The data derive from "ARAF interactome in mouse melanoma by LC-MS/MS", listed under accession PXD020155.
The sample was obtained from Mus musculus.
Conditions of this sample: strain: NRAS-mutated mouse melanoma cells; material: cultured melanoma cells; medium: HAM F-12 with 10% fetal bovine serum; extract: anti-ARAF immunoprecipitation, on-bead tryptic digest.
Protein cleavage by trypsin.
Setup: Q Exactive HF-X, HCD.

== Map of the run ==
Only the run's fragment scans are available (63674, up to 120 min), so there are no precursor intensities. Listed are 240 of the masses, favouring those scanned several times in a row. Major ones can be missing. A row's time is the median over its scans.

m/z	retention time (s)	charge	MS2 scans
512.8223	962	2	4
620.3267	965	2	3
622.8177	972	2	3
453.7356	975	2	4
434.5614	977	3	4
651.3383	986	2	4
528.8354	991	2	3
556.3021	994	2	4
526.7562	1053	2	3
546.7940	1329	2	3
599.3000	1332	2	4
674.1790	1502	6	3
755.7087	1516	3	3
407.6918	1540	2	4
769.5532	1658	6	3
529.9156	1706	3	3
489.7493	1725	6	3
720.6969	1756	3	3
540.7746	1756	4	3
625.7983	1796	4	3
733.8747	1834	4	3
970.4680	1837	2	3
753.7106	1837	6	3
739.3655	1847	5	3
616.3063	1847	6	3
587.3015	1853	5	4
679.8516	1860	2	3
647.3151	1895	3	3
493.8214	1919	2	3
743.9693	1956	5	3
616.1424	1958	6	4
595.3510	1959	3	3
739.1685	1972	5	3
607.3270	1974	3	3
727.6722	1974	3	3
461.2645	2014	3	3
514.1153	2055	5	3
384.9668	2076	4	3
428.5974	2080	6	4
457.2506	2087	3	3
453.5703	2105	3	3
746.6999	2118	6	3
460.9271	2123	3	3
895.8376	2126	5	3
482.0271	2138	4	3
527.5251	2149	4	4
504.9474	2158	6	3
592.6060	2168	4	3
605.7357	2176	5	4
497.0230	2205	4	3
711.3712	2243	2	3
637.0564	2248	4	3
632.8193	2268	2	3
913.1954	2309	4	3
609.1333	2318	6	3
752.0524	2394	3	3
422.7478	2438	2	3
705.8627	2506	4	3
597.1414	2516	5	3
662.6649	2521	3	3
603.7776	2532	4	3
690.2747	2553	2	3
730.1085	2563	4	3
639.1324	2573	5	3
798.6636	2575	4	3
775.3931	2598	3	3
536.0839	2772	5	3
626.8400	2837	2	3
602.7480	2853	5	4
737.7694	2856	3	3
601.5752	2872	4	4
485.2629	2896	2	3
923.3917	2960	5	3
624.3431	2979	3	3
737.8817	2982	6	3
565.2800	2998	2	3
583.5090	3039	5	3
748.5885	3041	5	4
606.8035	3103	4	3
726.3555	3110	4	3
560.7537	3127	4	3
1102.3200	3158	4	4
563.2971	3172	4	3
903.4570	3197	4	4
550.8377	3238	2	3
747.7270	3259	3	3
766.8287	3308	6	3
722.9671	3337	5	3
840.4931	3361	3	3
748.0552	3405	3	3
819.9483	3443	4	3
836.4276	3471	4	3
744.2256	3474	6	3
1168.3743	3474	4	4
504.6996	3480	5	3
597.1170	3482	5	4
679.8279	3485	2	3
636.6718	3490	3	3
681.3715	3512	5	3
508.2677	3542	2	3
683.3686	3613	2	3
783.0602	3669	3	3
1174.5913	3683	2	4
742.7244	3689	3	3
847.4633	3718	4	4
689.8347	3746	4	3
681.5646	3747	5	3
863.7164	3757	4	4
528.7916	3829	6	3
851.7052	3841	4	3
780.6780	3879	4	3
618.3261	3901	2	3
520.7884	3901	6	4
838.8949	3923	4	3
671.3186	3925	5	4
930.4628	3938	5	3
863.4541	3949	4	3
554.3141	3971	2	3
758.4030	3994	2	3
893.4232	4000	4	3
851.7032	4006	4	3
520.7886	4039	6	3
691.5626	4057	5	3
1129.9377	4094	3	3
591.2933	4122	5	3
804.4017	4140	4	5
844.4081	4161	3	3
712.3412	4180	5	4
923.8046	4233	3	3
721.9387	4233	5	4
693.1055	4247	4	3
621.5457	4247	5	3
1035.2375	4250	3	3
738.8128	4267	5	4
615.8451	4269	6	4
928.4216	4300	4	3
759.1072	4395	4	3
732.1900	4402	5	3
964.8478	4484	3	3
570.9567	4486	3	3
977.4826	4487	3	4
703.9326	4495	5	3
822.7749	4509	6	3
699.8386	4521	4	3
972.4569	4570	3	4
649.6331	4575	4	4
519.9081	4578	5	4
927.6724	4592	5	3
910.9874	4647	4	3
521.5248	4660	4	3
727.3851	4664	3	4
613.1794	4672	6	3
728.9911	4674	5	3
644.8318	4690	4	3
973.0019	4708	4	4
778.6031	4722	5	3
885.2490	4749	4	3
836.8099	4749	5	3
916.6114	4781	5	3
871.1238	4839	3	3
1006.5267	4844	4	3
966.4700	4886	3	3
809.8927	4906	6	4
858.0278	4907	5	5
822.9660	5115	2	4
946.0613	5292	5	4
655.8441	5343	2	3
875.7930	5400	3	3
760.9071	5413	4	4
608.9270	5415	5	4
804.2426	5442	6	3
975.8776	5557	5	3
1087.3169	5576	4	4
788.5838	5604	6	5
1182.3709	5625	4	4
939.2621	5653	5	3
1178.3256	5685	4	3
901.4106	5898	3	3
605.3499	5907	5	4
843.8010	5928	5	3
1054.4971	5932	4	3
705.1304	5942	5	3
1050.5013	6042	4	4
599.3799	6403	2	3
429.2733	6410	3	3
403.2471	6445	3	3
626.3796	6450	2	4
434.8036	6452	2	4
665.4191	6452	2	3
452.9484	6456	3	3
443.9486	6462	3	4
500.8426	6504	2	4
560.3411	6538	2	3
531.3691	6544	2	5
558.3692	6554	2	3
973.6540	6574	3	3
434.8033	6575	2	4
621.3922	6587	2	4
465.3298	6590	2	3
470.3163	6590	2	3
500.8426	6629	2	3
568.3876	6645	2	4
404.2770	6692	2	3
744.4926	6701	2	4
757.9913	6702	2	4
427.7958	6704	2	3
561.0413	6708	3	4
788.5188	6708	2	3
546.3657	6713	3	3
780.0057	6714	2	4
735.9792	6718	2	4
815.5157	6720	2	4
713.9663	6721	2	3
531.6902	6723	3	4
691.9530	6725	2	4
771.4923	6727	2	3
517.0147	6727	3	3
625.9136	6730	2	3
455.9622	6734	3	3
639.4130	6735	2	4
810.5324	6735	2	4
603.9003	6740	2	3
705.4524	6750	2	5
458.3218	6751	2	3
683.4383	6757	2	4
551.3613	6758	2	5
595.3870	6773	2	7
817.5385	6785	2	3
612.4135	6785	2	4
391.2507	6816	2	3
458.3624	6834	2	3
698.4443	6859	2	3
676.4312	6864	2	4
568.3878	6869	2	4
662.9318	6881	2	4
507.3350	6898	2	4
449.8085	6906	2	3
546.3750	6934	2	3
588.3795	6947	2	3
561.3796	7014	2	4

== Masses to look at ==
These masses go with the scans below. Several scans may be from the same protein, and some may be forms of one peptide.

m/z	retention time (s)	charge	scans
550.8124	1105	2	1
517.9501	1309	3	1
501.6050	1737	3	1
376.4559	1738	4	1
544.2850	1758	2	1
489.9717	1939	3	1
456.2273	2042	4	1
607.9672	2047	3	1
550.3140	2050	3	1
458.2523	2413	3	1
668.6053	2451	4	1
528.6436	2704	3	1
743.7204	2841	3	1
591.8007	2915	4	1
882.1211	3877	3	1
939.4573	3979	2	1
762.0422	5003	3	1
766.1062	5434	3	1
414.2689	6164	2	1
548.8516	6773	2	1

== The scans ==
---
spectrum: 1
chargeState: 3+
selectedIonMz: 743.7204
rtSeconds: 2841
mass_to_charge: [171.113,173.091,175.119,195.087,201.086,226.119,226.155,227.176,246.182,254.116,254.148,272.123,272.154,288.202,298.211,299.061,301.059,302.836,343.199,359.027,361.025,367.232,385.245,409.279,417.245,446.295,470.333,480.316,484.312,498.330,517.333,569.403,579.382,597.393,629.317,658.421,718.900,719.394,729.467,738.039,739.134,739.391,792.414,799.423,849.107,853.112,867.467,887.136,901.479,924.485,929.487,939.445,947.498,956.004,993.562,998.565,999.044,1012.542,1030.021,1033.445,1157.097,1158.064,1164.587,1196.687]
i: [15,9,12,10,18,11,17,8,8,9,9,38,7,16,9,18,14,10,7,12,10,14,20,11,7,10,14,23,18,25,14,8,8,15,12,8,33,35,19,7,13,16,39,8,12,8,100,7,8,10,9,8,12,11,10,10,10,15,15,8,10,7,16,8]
Ranked matches: {"AVEEEDKMTPEQLAIKNVGK": "90%"}
Labelled peaks:
| m/z | ion |
|---|---|
| 171.11 | b2 |
| 417.25 | y4 |
| 658.42 | y6 |
| 729.47 | y7 |
| 738.04 | precursor-NH3^3+ |
| 1030.02 | y18^2+ |
| 1033.45 | b9 |
| 1196.69 | y11 |

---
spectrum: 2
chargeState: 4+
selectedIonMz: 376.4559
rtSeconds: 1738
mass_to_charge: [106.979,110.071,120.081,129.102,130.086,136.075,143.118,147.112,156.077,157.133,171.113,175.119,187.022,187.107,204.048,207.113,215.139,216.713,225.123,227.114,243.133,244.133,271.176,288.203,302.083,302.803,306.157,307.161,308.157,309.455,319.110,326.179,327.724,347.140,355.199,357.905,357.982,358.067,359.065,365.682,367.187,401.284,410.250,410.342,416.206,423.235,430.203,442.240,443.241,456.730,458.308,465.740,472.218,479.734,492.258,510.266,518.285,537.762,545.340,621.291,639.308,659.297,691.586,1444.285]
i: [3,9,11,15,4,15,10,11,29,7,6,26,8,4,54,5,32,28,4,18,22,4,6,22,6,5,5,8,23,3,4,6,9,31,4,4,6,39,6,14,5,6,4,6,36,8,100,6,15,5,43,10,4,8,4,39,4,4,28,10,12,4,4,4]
Ranked matches: {"RSRSGEGEVSGLLR": "99%"}
Labelled peaks:
| m/z | ion |
|---|---|
| 175.12 | y1 |
| 227.11 | b2-NH3 |
| 271.18 | y2-NH3 |
| 288.20 | y2 |
| 365.68 | b7^2+ |
| 401.28 | y3 |
| 430.20 | b8^2+ |
| 458.31 | y4 |
| 479.73 | b9^2+ |
| 545.34 | y5 |

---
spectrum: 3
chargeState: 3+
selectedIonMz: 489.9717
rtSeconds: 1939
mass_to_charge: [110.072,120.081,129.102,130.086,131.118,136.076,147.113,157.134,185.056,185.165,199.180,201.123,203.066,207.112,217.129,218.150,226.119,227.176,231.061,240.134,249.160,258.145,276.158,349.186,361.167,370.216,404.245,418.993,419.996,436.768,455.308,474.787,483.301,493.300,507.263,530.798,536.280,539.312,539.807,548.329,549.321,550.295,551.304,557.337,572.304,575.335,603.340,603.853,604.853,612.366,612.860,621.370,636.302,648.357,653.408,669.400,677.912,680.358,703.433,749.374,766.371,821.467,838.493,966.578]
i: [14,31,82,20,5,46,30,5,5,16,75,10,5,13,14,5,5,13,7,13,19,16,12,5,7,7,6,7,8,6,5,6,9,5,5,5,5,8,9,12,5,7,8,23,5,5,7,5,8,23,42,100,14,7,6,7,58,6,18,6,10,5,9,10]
Ranked matches: {"LLQQIRLAQKEK": "99%"}
Labelled peaks:
| m/z | ion |
|---|---|
| 129.10 | y1-H2O |
| 130.09 | y1-NH3 |
| 147.11 | y1 |
| 199.18 | a2 |
| 227.18 | b2 |
| 258.15 | y2-H2O |
| 276.16 | y2 |
| 404.25 | y3 |
| 436.77 | y7^2+ |
| 483.30 | b4 |
| 548.33 | y9-H2O^2+ |
| 557.34 | y9^2+ |
| 603.34 | y5 |
| 612.37 | y10-H2O^2+ |
| 612.86 | y10-NH3^2+ |
| 621.37 | y10^2+ |
| 669.40 | y11-NH3^2+ |
| 677.91 | y11^2+ |

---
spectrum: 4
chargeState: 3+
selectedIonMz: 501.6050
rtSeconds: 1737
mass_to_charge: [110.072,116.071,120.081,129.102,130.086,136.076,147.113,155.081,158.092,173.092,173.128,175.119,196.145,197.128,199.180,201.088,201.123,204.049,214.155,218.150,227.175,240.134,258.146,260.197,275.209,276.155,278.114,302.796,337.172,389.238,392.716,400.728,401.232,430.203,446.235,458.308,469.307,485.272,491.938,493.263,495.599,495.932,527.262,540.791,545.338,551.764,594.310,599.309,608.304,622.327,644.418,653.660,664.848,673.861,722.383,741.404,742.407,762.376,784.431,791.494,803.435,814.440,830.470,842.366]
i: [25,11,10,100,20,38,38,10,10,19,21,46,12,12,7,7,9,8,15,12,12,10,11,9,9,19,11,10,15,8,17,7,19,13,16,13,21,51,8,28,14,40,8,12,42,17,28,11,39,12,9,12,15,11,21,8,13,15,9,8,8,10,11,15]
Same neutral mass as scan 2, at another charge and at about the same time. The peaks in common include scan 2's b8^2+, y1, y4 and y5.
Ranked matches: {"RSRSGEGEVSGLLR": "99%"}
Labelled peaks:
| m/z | ion |
|---|---|
| 158.09 | y1-NH3 |
| 175.12 | y1 |
| 240.13 | int(SGL-H2O) |
| 258.15 | int(SGL) |
| 337.17 | b6^2+ |
| 430.20 | b8^2+ |
| 458.31 | y4 |
| 495.60 | precursor-H2O^3+ |
| 495.93 | precursor-NH3^3+ |
| 527.26 | b5-NH3 |
| 545.34 | y5 |
| 551.76 | b11^2+ |
| 608.30 | b12^2+ |
| 664.85 | b13^2+ |
| 830.47 | y8 |
| 842.37 | b8-NH3 |

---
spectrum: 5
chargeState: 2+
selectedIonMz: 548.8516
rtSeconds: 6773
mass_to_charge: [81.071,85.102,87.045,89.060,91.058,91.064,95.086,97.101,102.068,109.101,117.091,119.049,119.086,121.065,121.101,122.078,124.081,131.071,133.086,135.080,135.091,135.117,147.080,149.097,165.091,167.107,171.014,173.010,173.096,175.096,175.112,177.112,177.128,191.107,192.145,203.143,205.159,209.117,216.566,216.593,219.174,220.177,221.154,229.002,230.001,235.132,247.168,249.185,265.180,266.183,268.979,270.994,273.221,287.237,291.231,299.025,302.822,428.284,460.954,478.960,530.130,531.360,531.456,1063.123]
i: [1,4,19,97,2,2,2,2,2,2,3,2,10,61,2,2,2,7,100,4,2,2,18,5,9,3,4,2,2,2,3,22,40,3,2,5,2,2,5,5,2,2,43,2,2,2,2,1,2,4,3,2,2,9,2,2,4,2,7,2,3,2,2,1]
Ranked matches: no reliable match

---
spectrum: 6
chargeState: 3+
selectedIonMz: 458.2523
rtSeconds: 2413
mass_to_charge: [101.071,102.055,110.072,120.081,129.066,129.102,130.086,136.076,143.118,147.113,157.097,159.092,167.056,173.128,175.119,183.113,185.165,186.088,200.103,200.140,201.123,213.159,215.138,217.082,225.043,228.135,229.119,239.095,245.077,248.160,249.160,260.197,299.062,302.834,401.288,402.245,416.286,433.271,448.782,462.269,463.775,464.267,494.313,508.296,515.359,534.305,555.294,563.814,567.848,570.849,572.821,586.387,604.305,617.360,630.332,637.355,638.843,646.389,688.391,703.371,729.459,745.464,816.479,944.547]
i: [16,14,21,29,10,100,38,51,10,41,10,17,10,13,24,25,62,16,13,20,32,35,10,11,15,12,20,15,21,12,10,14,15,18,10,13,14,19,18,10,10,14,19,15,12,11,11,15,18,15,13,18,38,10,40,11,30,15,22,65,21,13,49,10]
Ranked matches: {"LDEAQAVLRETK": "99%"}
Labelled peaks:
| m/z | ion |
|---|---|
| 101.07 | immonium Q |
| 102.06 | immonium E |
| 129.10 | y1-H2O |
| 130.09 | y1-NH3 |
| 147.11 | y1 |
| 201.12 | a2 |
| 229.12 | b2 |
| 248.16 | y2 |
| 463.78 | y8-H2O^2+ |
| 464.27 | y8-NH3^2+ |
| 508.30 | y9^2+ |
| 563.81 | y10-H2O^2+ |
| 572.82 | y10^2+ |
| 630.33 | y11^2+ |
| 646.39 | y5 |
| 745.46 | y6 |
| 944.55 | y8 |

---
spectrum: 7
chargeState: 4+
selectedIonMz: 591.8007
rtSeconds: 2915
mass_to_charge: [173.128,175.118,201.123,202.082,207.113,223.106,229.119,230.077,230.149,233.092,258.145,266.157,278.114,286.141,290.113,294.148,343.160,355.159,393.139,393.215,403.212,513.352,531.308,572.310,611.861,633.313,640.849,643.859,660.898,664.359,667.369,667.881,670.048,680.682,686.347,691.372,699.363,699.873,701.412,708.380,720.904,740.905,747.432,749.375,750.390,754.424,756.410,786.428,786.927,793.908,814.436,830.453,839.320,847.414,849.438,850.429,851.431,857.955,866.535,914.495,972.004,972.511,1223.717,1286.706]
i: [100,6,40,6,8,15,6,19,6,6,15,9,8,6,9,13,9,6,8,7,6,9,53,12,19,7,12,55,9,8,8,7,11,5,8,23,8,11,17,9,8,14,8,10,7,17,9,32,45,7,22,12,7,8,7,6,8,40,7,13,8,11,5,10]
Ranked matches: {"GSYNDLSFVTHANKEGIPMRK": "99%"}
Labelled peaks:
| m/z | ion |
|---|---|
| 266.16 | y4^2+ |
| 290.11 | b3-H2O |
| 343.16 | int(NDL) |
| 393.14 | int(YND) |
| 531.31 | y4 |
| 572.31 | y10^2+ |
| 640.85 | y11^2+ |
| 686.35 | y18^3+ |
| 691.37 | y12^2+ |
| 701.41 | y6 |
| 740.91 | y13^2+ |
| 814.44 | y14^2+ |
| 830.45 | y7 |
| 849.44 | y15-NH3^2+ |
| 857.96 | y15^2+ |
| 914.50 | y16^2+ |
| 972.00 | y17^2+ |
| 972.51 | y17^2+ isotope |

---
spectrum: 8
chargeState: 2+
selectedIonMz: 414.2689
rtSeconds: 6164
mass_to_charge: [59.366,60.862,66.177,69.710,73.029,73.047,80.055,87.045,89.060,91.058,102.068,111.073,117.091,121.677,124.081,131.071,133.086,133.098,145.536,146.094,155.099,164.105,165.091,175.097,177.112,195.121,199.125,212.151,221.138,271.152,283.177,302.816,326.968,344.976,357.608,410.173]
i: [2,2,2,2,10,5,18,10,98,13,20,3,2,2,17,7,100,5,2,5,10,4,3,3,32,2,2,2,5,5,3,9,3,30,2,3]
Ranked matches: unassigned

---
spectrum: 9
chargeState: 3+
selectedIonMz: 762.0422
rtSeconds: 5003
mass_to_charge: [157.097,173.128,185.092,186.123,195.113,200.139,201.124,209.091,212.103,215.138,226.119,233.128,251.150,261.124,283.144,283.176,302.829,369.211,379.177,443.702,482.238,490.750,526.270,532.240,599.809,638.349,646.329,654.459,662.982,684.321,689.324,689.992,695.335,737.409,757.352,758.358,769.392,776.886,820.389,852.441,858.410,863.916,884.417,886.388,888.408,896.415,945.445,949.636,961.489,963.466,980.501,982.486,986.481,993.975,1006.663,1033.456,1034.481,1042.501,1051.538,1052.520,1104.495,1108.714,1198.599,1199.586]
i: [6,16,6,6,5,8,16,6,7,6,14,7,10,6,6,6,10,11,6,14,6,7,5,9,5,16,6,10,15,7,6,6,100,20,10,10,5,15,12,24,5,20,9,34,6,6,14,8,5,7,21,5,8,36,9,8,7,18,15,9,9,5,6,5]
Ranked matches: {"LSPPYSSPQEFAQDVGRMFK": "99%"}
Labelled peaks:
| m/z | ion |
|---|---|
| 173.13 | a2 |
| 201.12 | b2 |
| 369.21 | y6^2+ |
| 482.24 | y8-NH3^2+ |
| 490.75 | y8^2+ |
| 526.27 | y9^2+ |
| 532.24 | int(PPYSS) |
| 599.81 | y10^2+ |
| 638.35 | y5 |
| 662.98 | y17^3+ |
| 695.34 | y18^3+ |
| 737.41 | y6 |
| 776.89 | y13^2+ |
| 820.39 | y14^2+ |
| 852.44 | y7 |
| 863.92 | y15^2+ |
| 945.45 | y16^2+ |
| 963.47 | y8-NH3 |
| 980.50 | y8 |
| 993.98 | y17^2+ |
| 1042.50 | y18^2+ |
| 1051.54 | y9 |
| 1198.60 | y10 |

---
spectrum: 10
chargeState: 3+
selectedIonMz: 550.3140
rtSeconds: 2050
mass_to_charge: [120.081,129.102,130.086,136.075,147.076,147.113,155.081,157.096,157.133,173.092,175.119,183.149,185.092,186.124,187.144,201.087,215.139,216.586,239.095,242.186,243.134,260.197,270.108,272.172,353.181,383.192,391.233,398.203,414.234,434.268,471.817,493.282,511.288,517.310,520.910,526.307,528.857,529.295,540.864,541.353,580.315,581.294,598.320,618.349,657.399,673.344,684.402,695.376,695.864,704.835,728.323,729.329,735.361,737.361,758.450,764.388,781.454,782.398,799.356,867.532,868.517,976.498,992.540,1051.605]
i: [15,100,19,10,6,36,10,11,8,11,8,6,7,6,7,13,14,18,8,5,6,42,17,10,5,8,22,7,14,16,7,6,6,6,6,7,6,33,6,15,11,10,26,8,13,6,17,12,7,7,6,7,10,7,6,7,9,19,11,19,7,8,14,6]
Ranked matches: {"KGVEPSPSPIKPGDIK": "99%"}
Labelled peaks:
| m/z | ion |
|---|---|
| 129.10 | y1-H2O |
| 130.09 | y1-NH3 |
| 147.11 | y1 |
| 155.08 | int(PG) |
| 157.10 | int(GV) |
| 185.09 | int(PS) |
| 186.12 | b2 |
| 242.19 | y2-H2O |
| 260.20 | y2 |
| 270.11 | int(PGD) |
| 383.19 | b8-NH3^2+ |
| 398.20 | int(KPGD) |
| 414.23 | b4 |
| 434.27 | y8^2+ |
| 493.28 | b5-H2O |
| 511.29 | b5 |
| 517.31 | y10-H2O^2+ |
| 526.31 | y10^2+ |
| 529.30 | y5 |
| 580.32 | b6-H2O |
| 581.29 | b6-NH3 |
| 598.32 | b6 |
| 618.35 | y12^2+ |
| 657.40 | y6 |
| 695.38 | b7 |
| 764.39 | b8-H2O |
| 782.40 | b8 |
| 867.53 | y8 |
| 992.54 | b10 |
| 1051.61 | y10 |

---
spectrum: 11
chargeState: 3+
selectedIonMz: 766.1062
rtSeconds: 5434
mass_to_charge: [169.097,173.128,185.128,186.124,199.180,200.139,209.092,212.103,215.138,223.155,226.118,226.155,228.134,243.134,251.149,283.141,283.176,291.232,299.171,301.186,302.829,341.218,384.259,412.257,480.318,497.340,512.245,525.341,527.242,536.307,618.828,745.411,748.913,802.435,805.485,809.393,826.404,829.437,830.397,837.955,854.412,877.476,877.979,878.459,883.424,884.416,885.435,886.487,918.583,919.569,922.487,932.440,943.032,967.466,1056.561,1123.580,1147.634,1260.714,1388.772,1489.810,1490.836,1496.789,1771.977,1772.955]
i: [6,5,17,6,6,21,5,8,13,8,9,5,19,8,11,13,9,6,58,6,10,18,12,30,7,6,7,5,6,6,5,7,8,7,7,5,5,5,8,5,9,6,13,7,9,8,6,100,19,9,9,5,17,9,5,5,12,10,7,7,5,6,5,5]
Ranked matches: {"AINLLPANTQINDIRIFLEK": "99%"}
Labelled peaks:
| m/z | ion |
|---|---|
| 169.10 | int(PA) |
| 185.13 | b2 |
| 200.14 | int(IN-CO) |
| 215.14 | int(LE-CO) |
| 228.13 | int(IN) |
| 243.13 | int(LE) |
| 283.14 | int(PAN) |
| 299.17 | b3 |
| 341.22 | int(INL) |
| 384.26 | a4 |
| 412.26 | b4 |
| 497.34 | a5 |
| 512.25 | int(PANTQ) |
| 525.34 | b5 |
| 536.31 | y4 |
| 745.41 | y12^2+ |
| 802.44 | y13^2+ |
| 805.49 | y6 |
| 829.44 | y14-NH3^2+ |
| 837.96 | y14^2+ |
| 877.48 | y15-H2O^2+ |
| 877.98 | y15-NH3^2+ |
| 886.49 | y15^2+ |
| 918.58 | y7 |
| 943.03 | y16^2+ |
| 1147.63 | y9 |
| 1260.71 | y10 |
| 1388.77 | y11 |
| 1489.81 | y12 |
| 1771.98 | y15 |

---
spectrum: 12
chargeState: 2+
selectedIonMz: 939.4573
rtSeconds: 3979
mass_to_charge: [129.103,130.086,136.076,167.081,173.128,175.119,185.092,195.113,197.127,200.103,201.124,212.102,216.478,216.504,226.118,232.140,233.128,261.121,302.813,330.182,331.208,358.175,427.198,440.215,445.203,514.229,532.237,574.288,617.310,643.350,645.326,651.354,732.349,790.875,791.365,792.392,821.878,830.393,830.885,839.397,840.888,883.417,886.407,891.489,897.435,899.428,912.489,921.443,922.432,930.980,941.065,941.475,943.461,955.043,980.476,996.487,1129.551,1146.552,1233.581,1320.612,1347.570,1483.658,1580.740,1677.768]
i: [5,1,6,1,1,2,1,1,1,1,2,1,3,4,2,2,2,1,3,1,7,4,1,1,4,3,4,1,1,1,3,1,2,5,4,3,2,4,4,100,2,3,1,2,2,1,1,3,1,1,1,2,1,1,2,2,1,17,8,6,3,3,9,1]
Against scan 9, this peptide measures about 406.20 Da lighter. Recurring here: that scan's b2. Moved by the same mass, divided by the ion's charge: scan 9's y5 to 232.14 (y2 here), y6 to 331.21 (y3 here), y8 to 574.29 (y5 here), y10 to 792.39 (y7 here), y17^2+ to 790.88 (y14^2+ here).
Ranked matches: {"LSPPYSSPQEFAQDVGR": "99%"}
Labelled peaks:
| m/z | ion |
|---|---|
| 136.08 | immonium Y |
| 167.08 | int(SP-H2O) |
| 173.13 | a2 |
| 175.12 | y1 |
| 185.09 | int(SP) |
| 195.11 | int(PP) |
| 200.10 | int(AQ) |
| 201.12 | b2 |
| 226.12 | int(PQ) |
| 232.14 | y2 |
| 233.13 | int(PY-CO) |
| 261.12 | int(PY) |
| 331.21 | y3 |
| 358.18 | int(PPY) |
| 532.24 | int(PPYSS) |
| 574.29 | y5 |
| 645.33 | b6 |
| 732.35 | b7 |
| 790.88 | y14^2+ |
| 792.39 | y7 |
| 830.39 | y15-H2O^2+ |
| 830.89 | y15-NH3^2+ |
| 839.40 | y15^2+ |
| 921.44 | y8 |
| 1146.55 | y10 |
| 1233.58 | b11 |
| 1320.61 | y12 |
| 1483.66 | y13 |
| 1580.74 | y14 |
| 1677.77 | y15 |

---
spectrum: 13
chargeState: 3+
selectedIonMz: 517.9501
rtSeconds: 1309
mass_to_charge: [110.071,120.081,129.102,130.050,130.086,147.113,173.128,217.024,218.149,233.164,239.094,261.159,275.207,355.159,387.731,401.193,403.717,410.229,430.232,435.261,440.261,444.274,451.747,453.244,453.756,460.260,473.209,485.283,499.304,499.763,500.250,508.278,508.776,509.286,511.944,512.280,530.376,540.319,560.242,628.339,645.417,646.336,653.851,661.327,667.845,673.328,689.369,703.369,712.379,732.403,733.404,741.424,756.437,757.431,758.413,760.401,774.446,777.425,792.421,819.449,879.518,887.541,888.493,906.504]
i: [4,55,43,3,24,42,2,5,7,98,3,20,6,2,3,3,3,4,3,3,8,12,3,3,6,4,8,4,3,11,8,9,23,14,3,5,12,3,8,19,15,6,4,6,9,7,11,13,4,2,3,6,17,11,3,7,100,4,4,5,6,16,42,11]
Ranked matches: {"RNSDSLPHRLSAAK": "90%"}
Labelled peaks:
| m/z | ion |
|---|---|
| 110.07 | immonium H |
| 129.10 | y1-H2O |
| 130.09 | y1-NH3 |
| 147.11 | y1 |
| 218.15 | y2 |
| 440.26 | y8^2+ |
| 473.21 | b4 |
| 511.94 | precursor-H2O^3+ |
| 512.28 | precursor-NH3^3+ |
| 540.32 | y10^2+ |
| 560.24 | b5 |
| 667.85 | b12^2+ |
| 673.33 | b6 |
| 689.37 | y13-H2O^2+ |
| 703.37 | b13^2+ |
| 879.52 | y8 |
Further peaks fit a co-eluting peptide: FIEDRVKK, charge 2, m/z 517.80; its peaks: b2 261.16, y2 275.21, y4 530.38, b5 661.33, b6 760.40, y6 774.45, b7 888.49

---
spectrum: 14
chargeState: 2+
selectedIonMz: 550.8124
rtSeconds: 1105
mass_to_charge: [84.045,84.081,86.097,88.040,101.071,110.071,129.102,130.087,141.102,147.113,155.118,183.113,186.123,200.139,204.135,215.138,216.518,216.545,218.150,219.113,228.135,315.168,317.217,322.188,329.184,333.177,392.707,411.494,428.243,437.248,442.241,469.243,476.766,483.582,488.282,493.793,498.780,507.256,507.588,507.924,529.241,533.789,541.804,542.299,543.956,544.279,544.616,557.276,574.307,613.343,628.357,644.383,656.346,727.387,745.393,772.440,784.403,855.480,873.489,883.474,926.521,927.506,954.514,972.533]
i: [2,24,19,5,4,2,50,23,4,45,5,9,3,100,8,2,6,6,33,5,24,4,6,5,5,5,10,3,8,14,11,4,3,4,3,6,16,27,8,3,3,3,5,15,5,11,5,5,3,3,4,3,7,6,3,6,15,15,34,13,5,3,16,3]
Ranked matches: {"NITQRGNVAK": "99%"}
Labelled peaks:
| m/z | ion |
|---|---|
| 84.05 | immonium Q-NH3 |
| 84.08 | immonium K-NH3 |
| 86.10 | immonium L/I |
| 101.07 | immonium Q |
| 129.10 | y1-H2O |
| 130.09 | y1-NH3 |
| 147.11 | y1 |
| 200.14 | a2 |
| 215.14 | int(IT) |
| 218.15 | y2 |
| 228.14 | b2 |
| 317.22 | y3 |
| 329.18 | b3 |
| 392.71 | b7^2+ |
| 428.24 | y8-H2O^2+ |
| 437.25 | y8^2+ |
| 442.24 | b8^2+ |
| 469.24 | b9-NH3^2+ |
| 488.28 | y5 |
| 493.79 | y9^2+ |
| 541.80 | precursor-H2O^2+ |
| 542.30 | precursor-NH3^2+ |
| 613.34 | b5 |
| 644.38 | y6 |
| 772.44 | y7 |
| 784.40 | b7 |
| 855.48 | y8-H2O |
| 873.49 | y8 |
| 883.47 | b8 |
| 926.52 | a9 |
| 954.51 | b9 |

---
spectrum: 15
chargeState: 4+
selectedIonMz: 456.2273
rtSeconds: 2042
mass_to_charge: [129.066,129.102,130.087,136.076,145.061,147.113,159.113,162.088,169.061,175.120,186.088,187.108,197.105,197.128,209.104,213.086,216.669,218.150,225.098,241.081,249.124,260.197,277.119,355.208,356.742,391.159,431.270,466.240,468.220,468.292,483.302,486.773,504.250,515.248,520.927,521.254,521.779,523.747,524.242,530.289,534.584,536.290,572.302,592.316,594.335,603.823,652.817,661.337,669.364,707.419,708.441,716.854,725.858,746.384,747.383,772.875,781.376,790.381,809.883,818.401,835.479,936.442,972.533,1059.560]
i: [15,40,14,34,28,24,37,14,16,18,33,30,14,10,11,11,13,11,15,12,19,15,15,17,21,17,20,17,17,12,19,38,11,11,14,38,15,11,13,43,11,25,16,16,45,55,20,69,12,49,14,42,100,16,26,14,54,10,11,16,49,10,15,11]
Ranked matches: {"VSGQEDFSHQLYQRK": "99%"}
Labelled peaks:
| m/z | ion |
|---|---|
| 129.10 | y1-H2O |
| 130.09 | y1-NH3 |
| 136.08 | immonium Y |
| 145.06 | int(SG) |
| 147.11 | y1 |
| 159.11 | a2 |
| 186.09 | int(GQ) |
| 187.11 | b2 |
| 197.11 | int(SH-CO) |
| 225.10 | int(SH) |
| 431.27 | y3 |
| 466.24 | int(SHQL) |
| 486.77 | y7^2+ |
| 521.78 | y8-NH3^2+ |
| 530.29 | y8^2+ |
| 594.34 | y4 |
| 603.82 | y9^2+ |
| 652.82 | y10-NH3^2+ |
| 661.34 | y10^2+ |
| 707.42 | y5 |
| 716.85 | y11-H2O^2+ |
| 725.86 | y11^2+ |
| 781.38 | y12-NH3^2+ |
| 809.88 | y13-NH3^2+ |
| 818.40 | y13^2+ |
| 835.48 | y6 |
| 972.53 | y7 |
| 1059.56 | y8 |

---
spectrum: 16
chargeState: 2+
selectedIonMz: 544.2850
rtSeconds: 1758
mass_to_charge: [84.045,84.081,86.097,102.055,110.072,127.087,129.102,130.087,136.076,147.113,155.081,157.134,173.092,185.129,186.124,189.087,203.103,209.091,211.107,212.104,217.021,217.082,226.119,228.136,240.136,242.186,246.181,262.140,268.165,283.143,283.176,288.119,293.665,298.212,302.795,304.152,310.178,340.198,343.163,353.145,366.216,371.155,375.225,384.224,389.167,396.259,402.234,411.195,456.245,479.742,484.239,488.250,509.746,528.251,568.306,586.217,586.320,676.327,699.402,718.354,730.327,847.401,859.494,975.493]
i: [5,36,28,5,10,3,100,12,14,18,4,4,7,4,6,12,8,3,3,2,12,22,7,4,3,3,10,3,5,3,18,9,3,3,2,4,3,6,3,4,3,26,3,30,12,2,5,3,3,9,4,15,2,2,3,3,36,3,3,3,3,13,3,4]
Ranked matches: {"SEATIPGKTPS": "99%"}
Labelled peaks:
| m/z | ion |
|---|---|
| 84.05 | immonium E-H2O |
| 84.08 | immonium K-NH3 |
| 86.10 | immonium L/I |
| 102.06 | immonium E |
| 189.09 | a2 |
| 203.10 | y2 |
| 217.08 | b2 |
| 268.17 | int(IPG) |
| 283.18 | int(PGK) |
| 288.12 | b3 |
| 293.67 | y6^2+ |
| 304.15 | y3 |
| 371.16 | b4-H2O |
| 384.22 | int(PGKT) |
| 389.17 | b4 |
| 396.26 | int(IPGK) |
| 484.24 | b5-H2O |
| 568.31 | y6-H2O |
| 586.32 | y6 |
| 699.40 | y7 |

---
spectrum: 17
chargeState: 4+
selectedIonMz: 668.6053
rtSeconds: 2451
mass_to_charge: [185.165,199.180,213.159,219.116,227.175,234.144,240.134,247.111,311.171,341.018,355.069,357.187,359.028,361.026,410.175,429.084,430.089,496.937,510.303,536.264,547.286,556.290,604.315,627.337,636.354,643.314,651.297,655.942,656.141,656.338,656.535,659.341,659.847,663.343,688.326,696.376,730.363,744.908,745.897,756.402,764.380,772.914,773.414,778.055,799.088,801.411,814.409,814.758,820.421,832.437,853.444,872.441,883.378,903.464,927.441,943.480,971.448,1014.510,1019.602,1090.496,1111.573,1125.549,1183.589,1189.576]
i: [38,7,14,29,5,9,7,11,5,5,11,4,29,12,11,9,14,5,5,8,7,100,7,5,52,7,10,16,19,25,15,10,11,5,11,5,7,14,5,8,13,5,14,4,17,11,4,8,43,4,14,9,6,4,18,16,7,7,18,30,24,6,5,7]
Ranked matches: {"IVAERPGTNSTGPGPM(ox)APPRAPGPLSK": "90%"}
Labelled peaks:
| m/z | ion |
|---|---|
| 185.17 | a2 |
| 213.16 | b2 |
| 234.14 | y2 |
| 357.19 | int(AER) |
| 496.94 | y15^3+ |
| 510.30 | y10^2+ |
| 696.38 | y14^2+ |
| 744.91 | y15^2+ |
| 773.41 | y16^2+ |
| 820.42 | y25^3+ |
| 853.44 | y26^3+ |
| 1019.60 | y10 |
Further peaks fit a co-eluting peptide: LLPAAALTSEHSK, charge 2, m/z 669.37; its peaks: b2 227.18, y6 688.33, y7 801.41, y8 872.44, y9 943.48, y11 1111.57

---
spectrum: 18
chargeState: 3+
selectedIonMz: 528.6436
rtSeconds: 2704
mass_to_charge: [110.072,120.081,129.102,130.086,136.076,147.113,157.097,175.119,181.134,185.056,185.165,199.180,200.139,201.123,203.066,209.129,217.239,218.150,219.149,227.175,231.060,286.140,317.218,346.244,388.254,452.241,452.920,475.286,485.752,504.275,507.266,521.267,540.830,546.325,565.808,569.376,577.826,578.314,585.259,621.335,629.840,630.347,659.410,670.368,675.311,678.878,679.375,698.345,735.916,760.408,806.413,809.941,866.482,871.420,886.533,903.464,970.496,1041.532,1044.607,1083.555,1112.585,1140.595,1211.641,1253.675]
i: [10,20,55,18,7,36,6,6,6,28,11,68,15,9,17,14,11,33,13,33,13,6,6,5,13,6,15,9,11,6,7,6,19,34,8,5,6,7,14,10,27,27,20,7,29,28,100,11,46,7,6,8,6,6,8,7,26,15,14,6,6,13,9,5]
Ranked matches: {"ILVQERLTQDAVAK": "99%"}
Labelled peaks:
| m/z | ion |
|---|---|
| 129.10 | y1-H2O |
| 130.09 | y1-NH3 |
| 147.11 | y1 |
| 199.18 | a2 |
| 200.14 | y2-H2O |
| 201.12 | y2-NH3 |
| 218.15 | y2 |
| 227.18 | b2 |
| 286.14 | int(DAV) |
| 317.22 | y3 |
| 388.25 | y4 |
| 565.81 | y10^2+ |
| 629.84 | y11^2+ |
| 630.35 | y11^2+ isotope |
| 670.37 | y12-H2O^2+ |
| 679.38 | y12^2+ |
| 735.92 | y13^2+ |

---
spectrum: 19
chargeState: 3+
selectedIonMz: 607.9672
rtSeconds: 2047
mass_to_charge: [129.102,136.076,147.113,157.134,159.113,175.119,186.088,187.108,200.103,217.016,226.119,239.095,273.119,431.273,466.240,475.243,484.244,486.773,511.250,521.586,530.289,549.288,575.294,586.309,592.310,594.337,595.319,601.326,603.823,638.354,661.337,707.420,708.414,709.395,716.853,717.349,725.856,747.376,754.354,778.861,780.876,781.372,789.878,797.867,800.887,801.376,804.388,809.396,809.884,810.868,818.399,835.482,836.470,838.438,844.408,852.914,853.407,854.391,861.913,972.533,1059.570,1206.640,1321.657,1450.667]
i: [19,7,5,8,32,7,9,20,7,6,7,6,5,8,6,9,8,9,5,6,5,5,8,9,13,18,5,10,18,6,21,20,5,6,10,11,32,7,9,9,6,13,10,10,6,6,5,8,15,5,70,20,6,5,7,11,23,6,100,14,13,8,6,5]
Same neutral mass as scan 15, at another charge and at about the same time. Shared peaks include scan 15's y7, y7^2+, y8, y8^2+, y9^2+, y10^2+, y11^2+ and y13^2+.
Ranked matches: {"VSGQEDFSHQLYQRK": "99%"}
Labelled peaks:
| m/z | ion |
|---|---|
| 129.10 | y1-H2O |
| 136.08 | immonium Y |
| 147.11 | y1 |
| 159.11 | a2 |
| 186.09 | int(GQ) |
| 187.11 | b2 |
| 226.12 | b3-H2O |
| 273.12 | int(SGQ) |
| 431.27 | y3 |
| 466.24 | int(SHQL) |
| 486.77 | y7^2+ |
| 530.29 | y8^2+ |
| 594.34 | y4 |
| 603.82 | y9^2+ |
| 661.34 | y10^2+ |
| 707.42 | y5 |
| 716.85 | y11-H2O^2+ |
| 717.35 | y11-NH3^2+ |
| 725.86 | y11^2+ |
| 780.88 | y12-H2O^2+ |
| 781.37 | y12-NH3^2+ |
| 809.40 | y13-H2O^2+ |
| 809.88 | y13-NH3^2+ |
| 818.40 | y13^2+ |
| 835.48 | y6 |
| 852.91 | y14-H2O^2+ |
| 853.41 | y14-NH3^2+ |
| 861.91 | y14^2+ |
| 972.53 | y7 |
| 1059.57 | y8 |
| 1206.64 | y9 |
| 1321.66 | y10 |

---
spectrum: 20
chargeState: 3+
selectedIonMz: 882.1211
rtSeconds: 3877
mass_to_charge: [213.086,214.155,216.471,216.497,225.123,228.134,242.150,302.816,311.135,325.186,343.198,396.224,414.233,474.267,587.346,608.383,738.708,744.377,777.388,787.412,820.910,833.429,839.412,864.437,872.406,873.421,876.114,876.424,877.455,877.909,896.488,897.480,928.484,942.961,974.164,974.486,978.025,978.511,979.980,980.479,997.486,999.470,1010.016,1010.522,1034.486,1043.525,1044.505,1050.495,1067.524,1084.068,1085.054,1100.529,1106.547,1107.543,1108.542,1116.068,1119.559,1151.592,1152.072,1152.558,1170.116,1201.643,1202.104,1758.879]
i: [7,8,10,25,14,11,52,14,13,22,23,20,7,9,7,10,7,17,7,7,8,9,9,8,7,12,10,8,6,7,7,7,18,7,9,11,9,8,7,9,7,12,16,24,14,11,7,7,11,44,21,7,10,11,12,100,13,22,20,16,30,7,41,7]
Ranked matches: {"LQTAPDYGQGM(ox)NPISRLAQIQQAK": "90%"}
Labelled peaks:
| m/z | ion |
|---|---|
| 213.09 | int(PD) |
| 214.16 | a2 |
| 225.12 | b2-NH3 |
| 242.15 | b2 |
| 325.19 | b3-H2O |
| 343.20 | b3 |
| 396.22 | b4-H2O |
| 414.23 | b4 |
| 474.27 | y4 |
| 587.35 | y5 |
| 873.42 | b16^2+ |
| 876.11 | precursor-H2O^3+ |
| 896.49 | y17-CH4SO^2+ |
| 928.48 | y17^2+ |
| 978.03 | y18-CH4SO^2+ |
| 1010.02 | y18^2+ |
| 1010.52 | y18^2+ isotope |
| 1067.52 | y19^2+ |
| 1084.07 | y20-CH4SO^2+ |
| 1107.54 | y20-NH3^2+ |
| 1116.07 | y20^2+ |
| 1151.59 | y21^2+ |
| 1202.10 | y22^2+ |

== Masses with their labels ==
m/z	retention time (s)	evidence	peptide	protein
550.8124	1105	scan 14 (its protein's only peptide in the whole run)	NITQRGNVAK	Serp1 (or a close relative) (rests on one peptide)
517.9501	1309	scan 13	RNSDSLPHRLSAAK	Naa15
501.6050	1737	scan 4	RSRSGEGEVSGLLR	Trim28
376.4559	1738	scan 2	RSRSGEGEVSGLLR	Trim28
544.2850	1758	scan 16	SEATIPGKTPS	D8Ertd738e
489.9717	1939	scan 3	LLQQIRLAQKEK	Uncharacterized protein C11orf98 homolog (Q9D937)
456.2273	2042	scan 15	VSGQEDFSHQLYQRK	Angel1
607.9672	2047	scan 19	VSGQEDFSHQLYQRK	Angel1
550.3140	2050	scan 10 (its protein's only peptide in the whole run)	KGVEPSPSPIKPGDIK	Ufd1 (rests on one peptide)
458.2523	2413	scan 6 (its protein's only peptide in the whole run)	LDEAQAVLRETK	Wwc1 (rests on one peptide)
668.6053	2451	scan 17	IVAERPGTNSTGPGPM(ox)APPRAPGPLSK	Trim28
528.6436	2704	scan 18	ILVQERLTQDAVAK	RTRAF
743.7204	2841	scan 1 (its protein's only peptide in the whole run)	AVEEEDKMTPEQLAIKNVGK	Psmd14 (rests on one peptide)
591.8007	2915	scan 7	GSYNDLSFVTHANKEGIPMRK	Pisd
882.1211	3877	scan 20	LQTAPDYGQGM(ox)NPISRLAQIQQAK	a variant or close relative of Stau1
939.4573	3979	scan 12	LSPPYSSPQEFAQDVGR	Trim28
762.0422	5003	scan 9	LSPPYSSPQEFAQDVGRMFK	Trim28
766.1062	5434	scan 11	AINLLPANTQINDIRIFLEK	Vps39
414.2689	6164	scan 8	not assigned	-
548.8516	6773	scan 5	not assigned	-

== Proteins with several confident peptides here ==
- Scans 2, 4, 9, 12 and 17: 4 peptides of Transcription intermediary factor 1-beta (Trim28, Q62318). These scans cover residues 409-435, 470-483 and 751-770 of its 834 residues.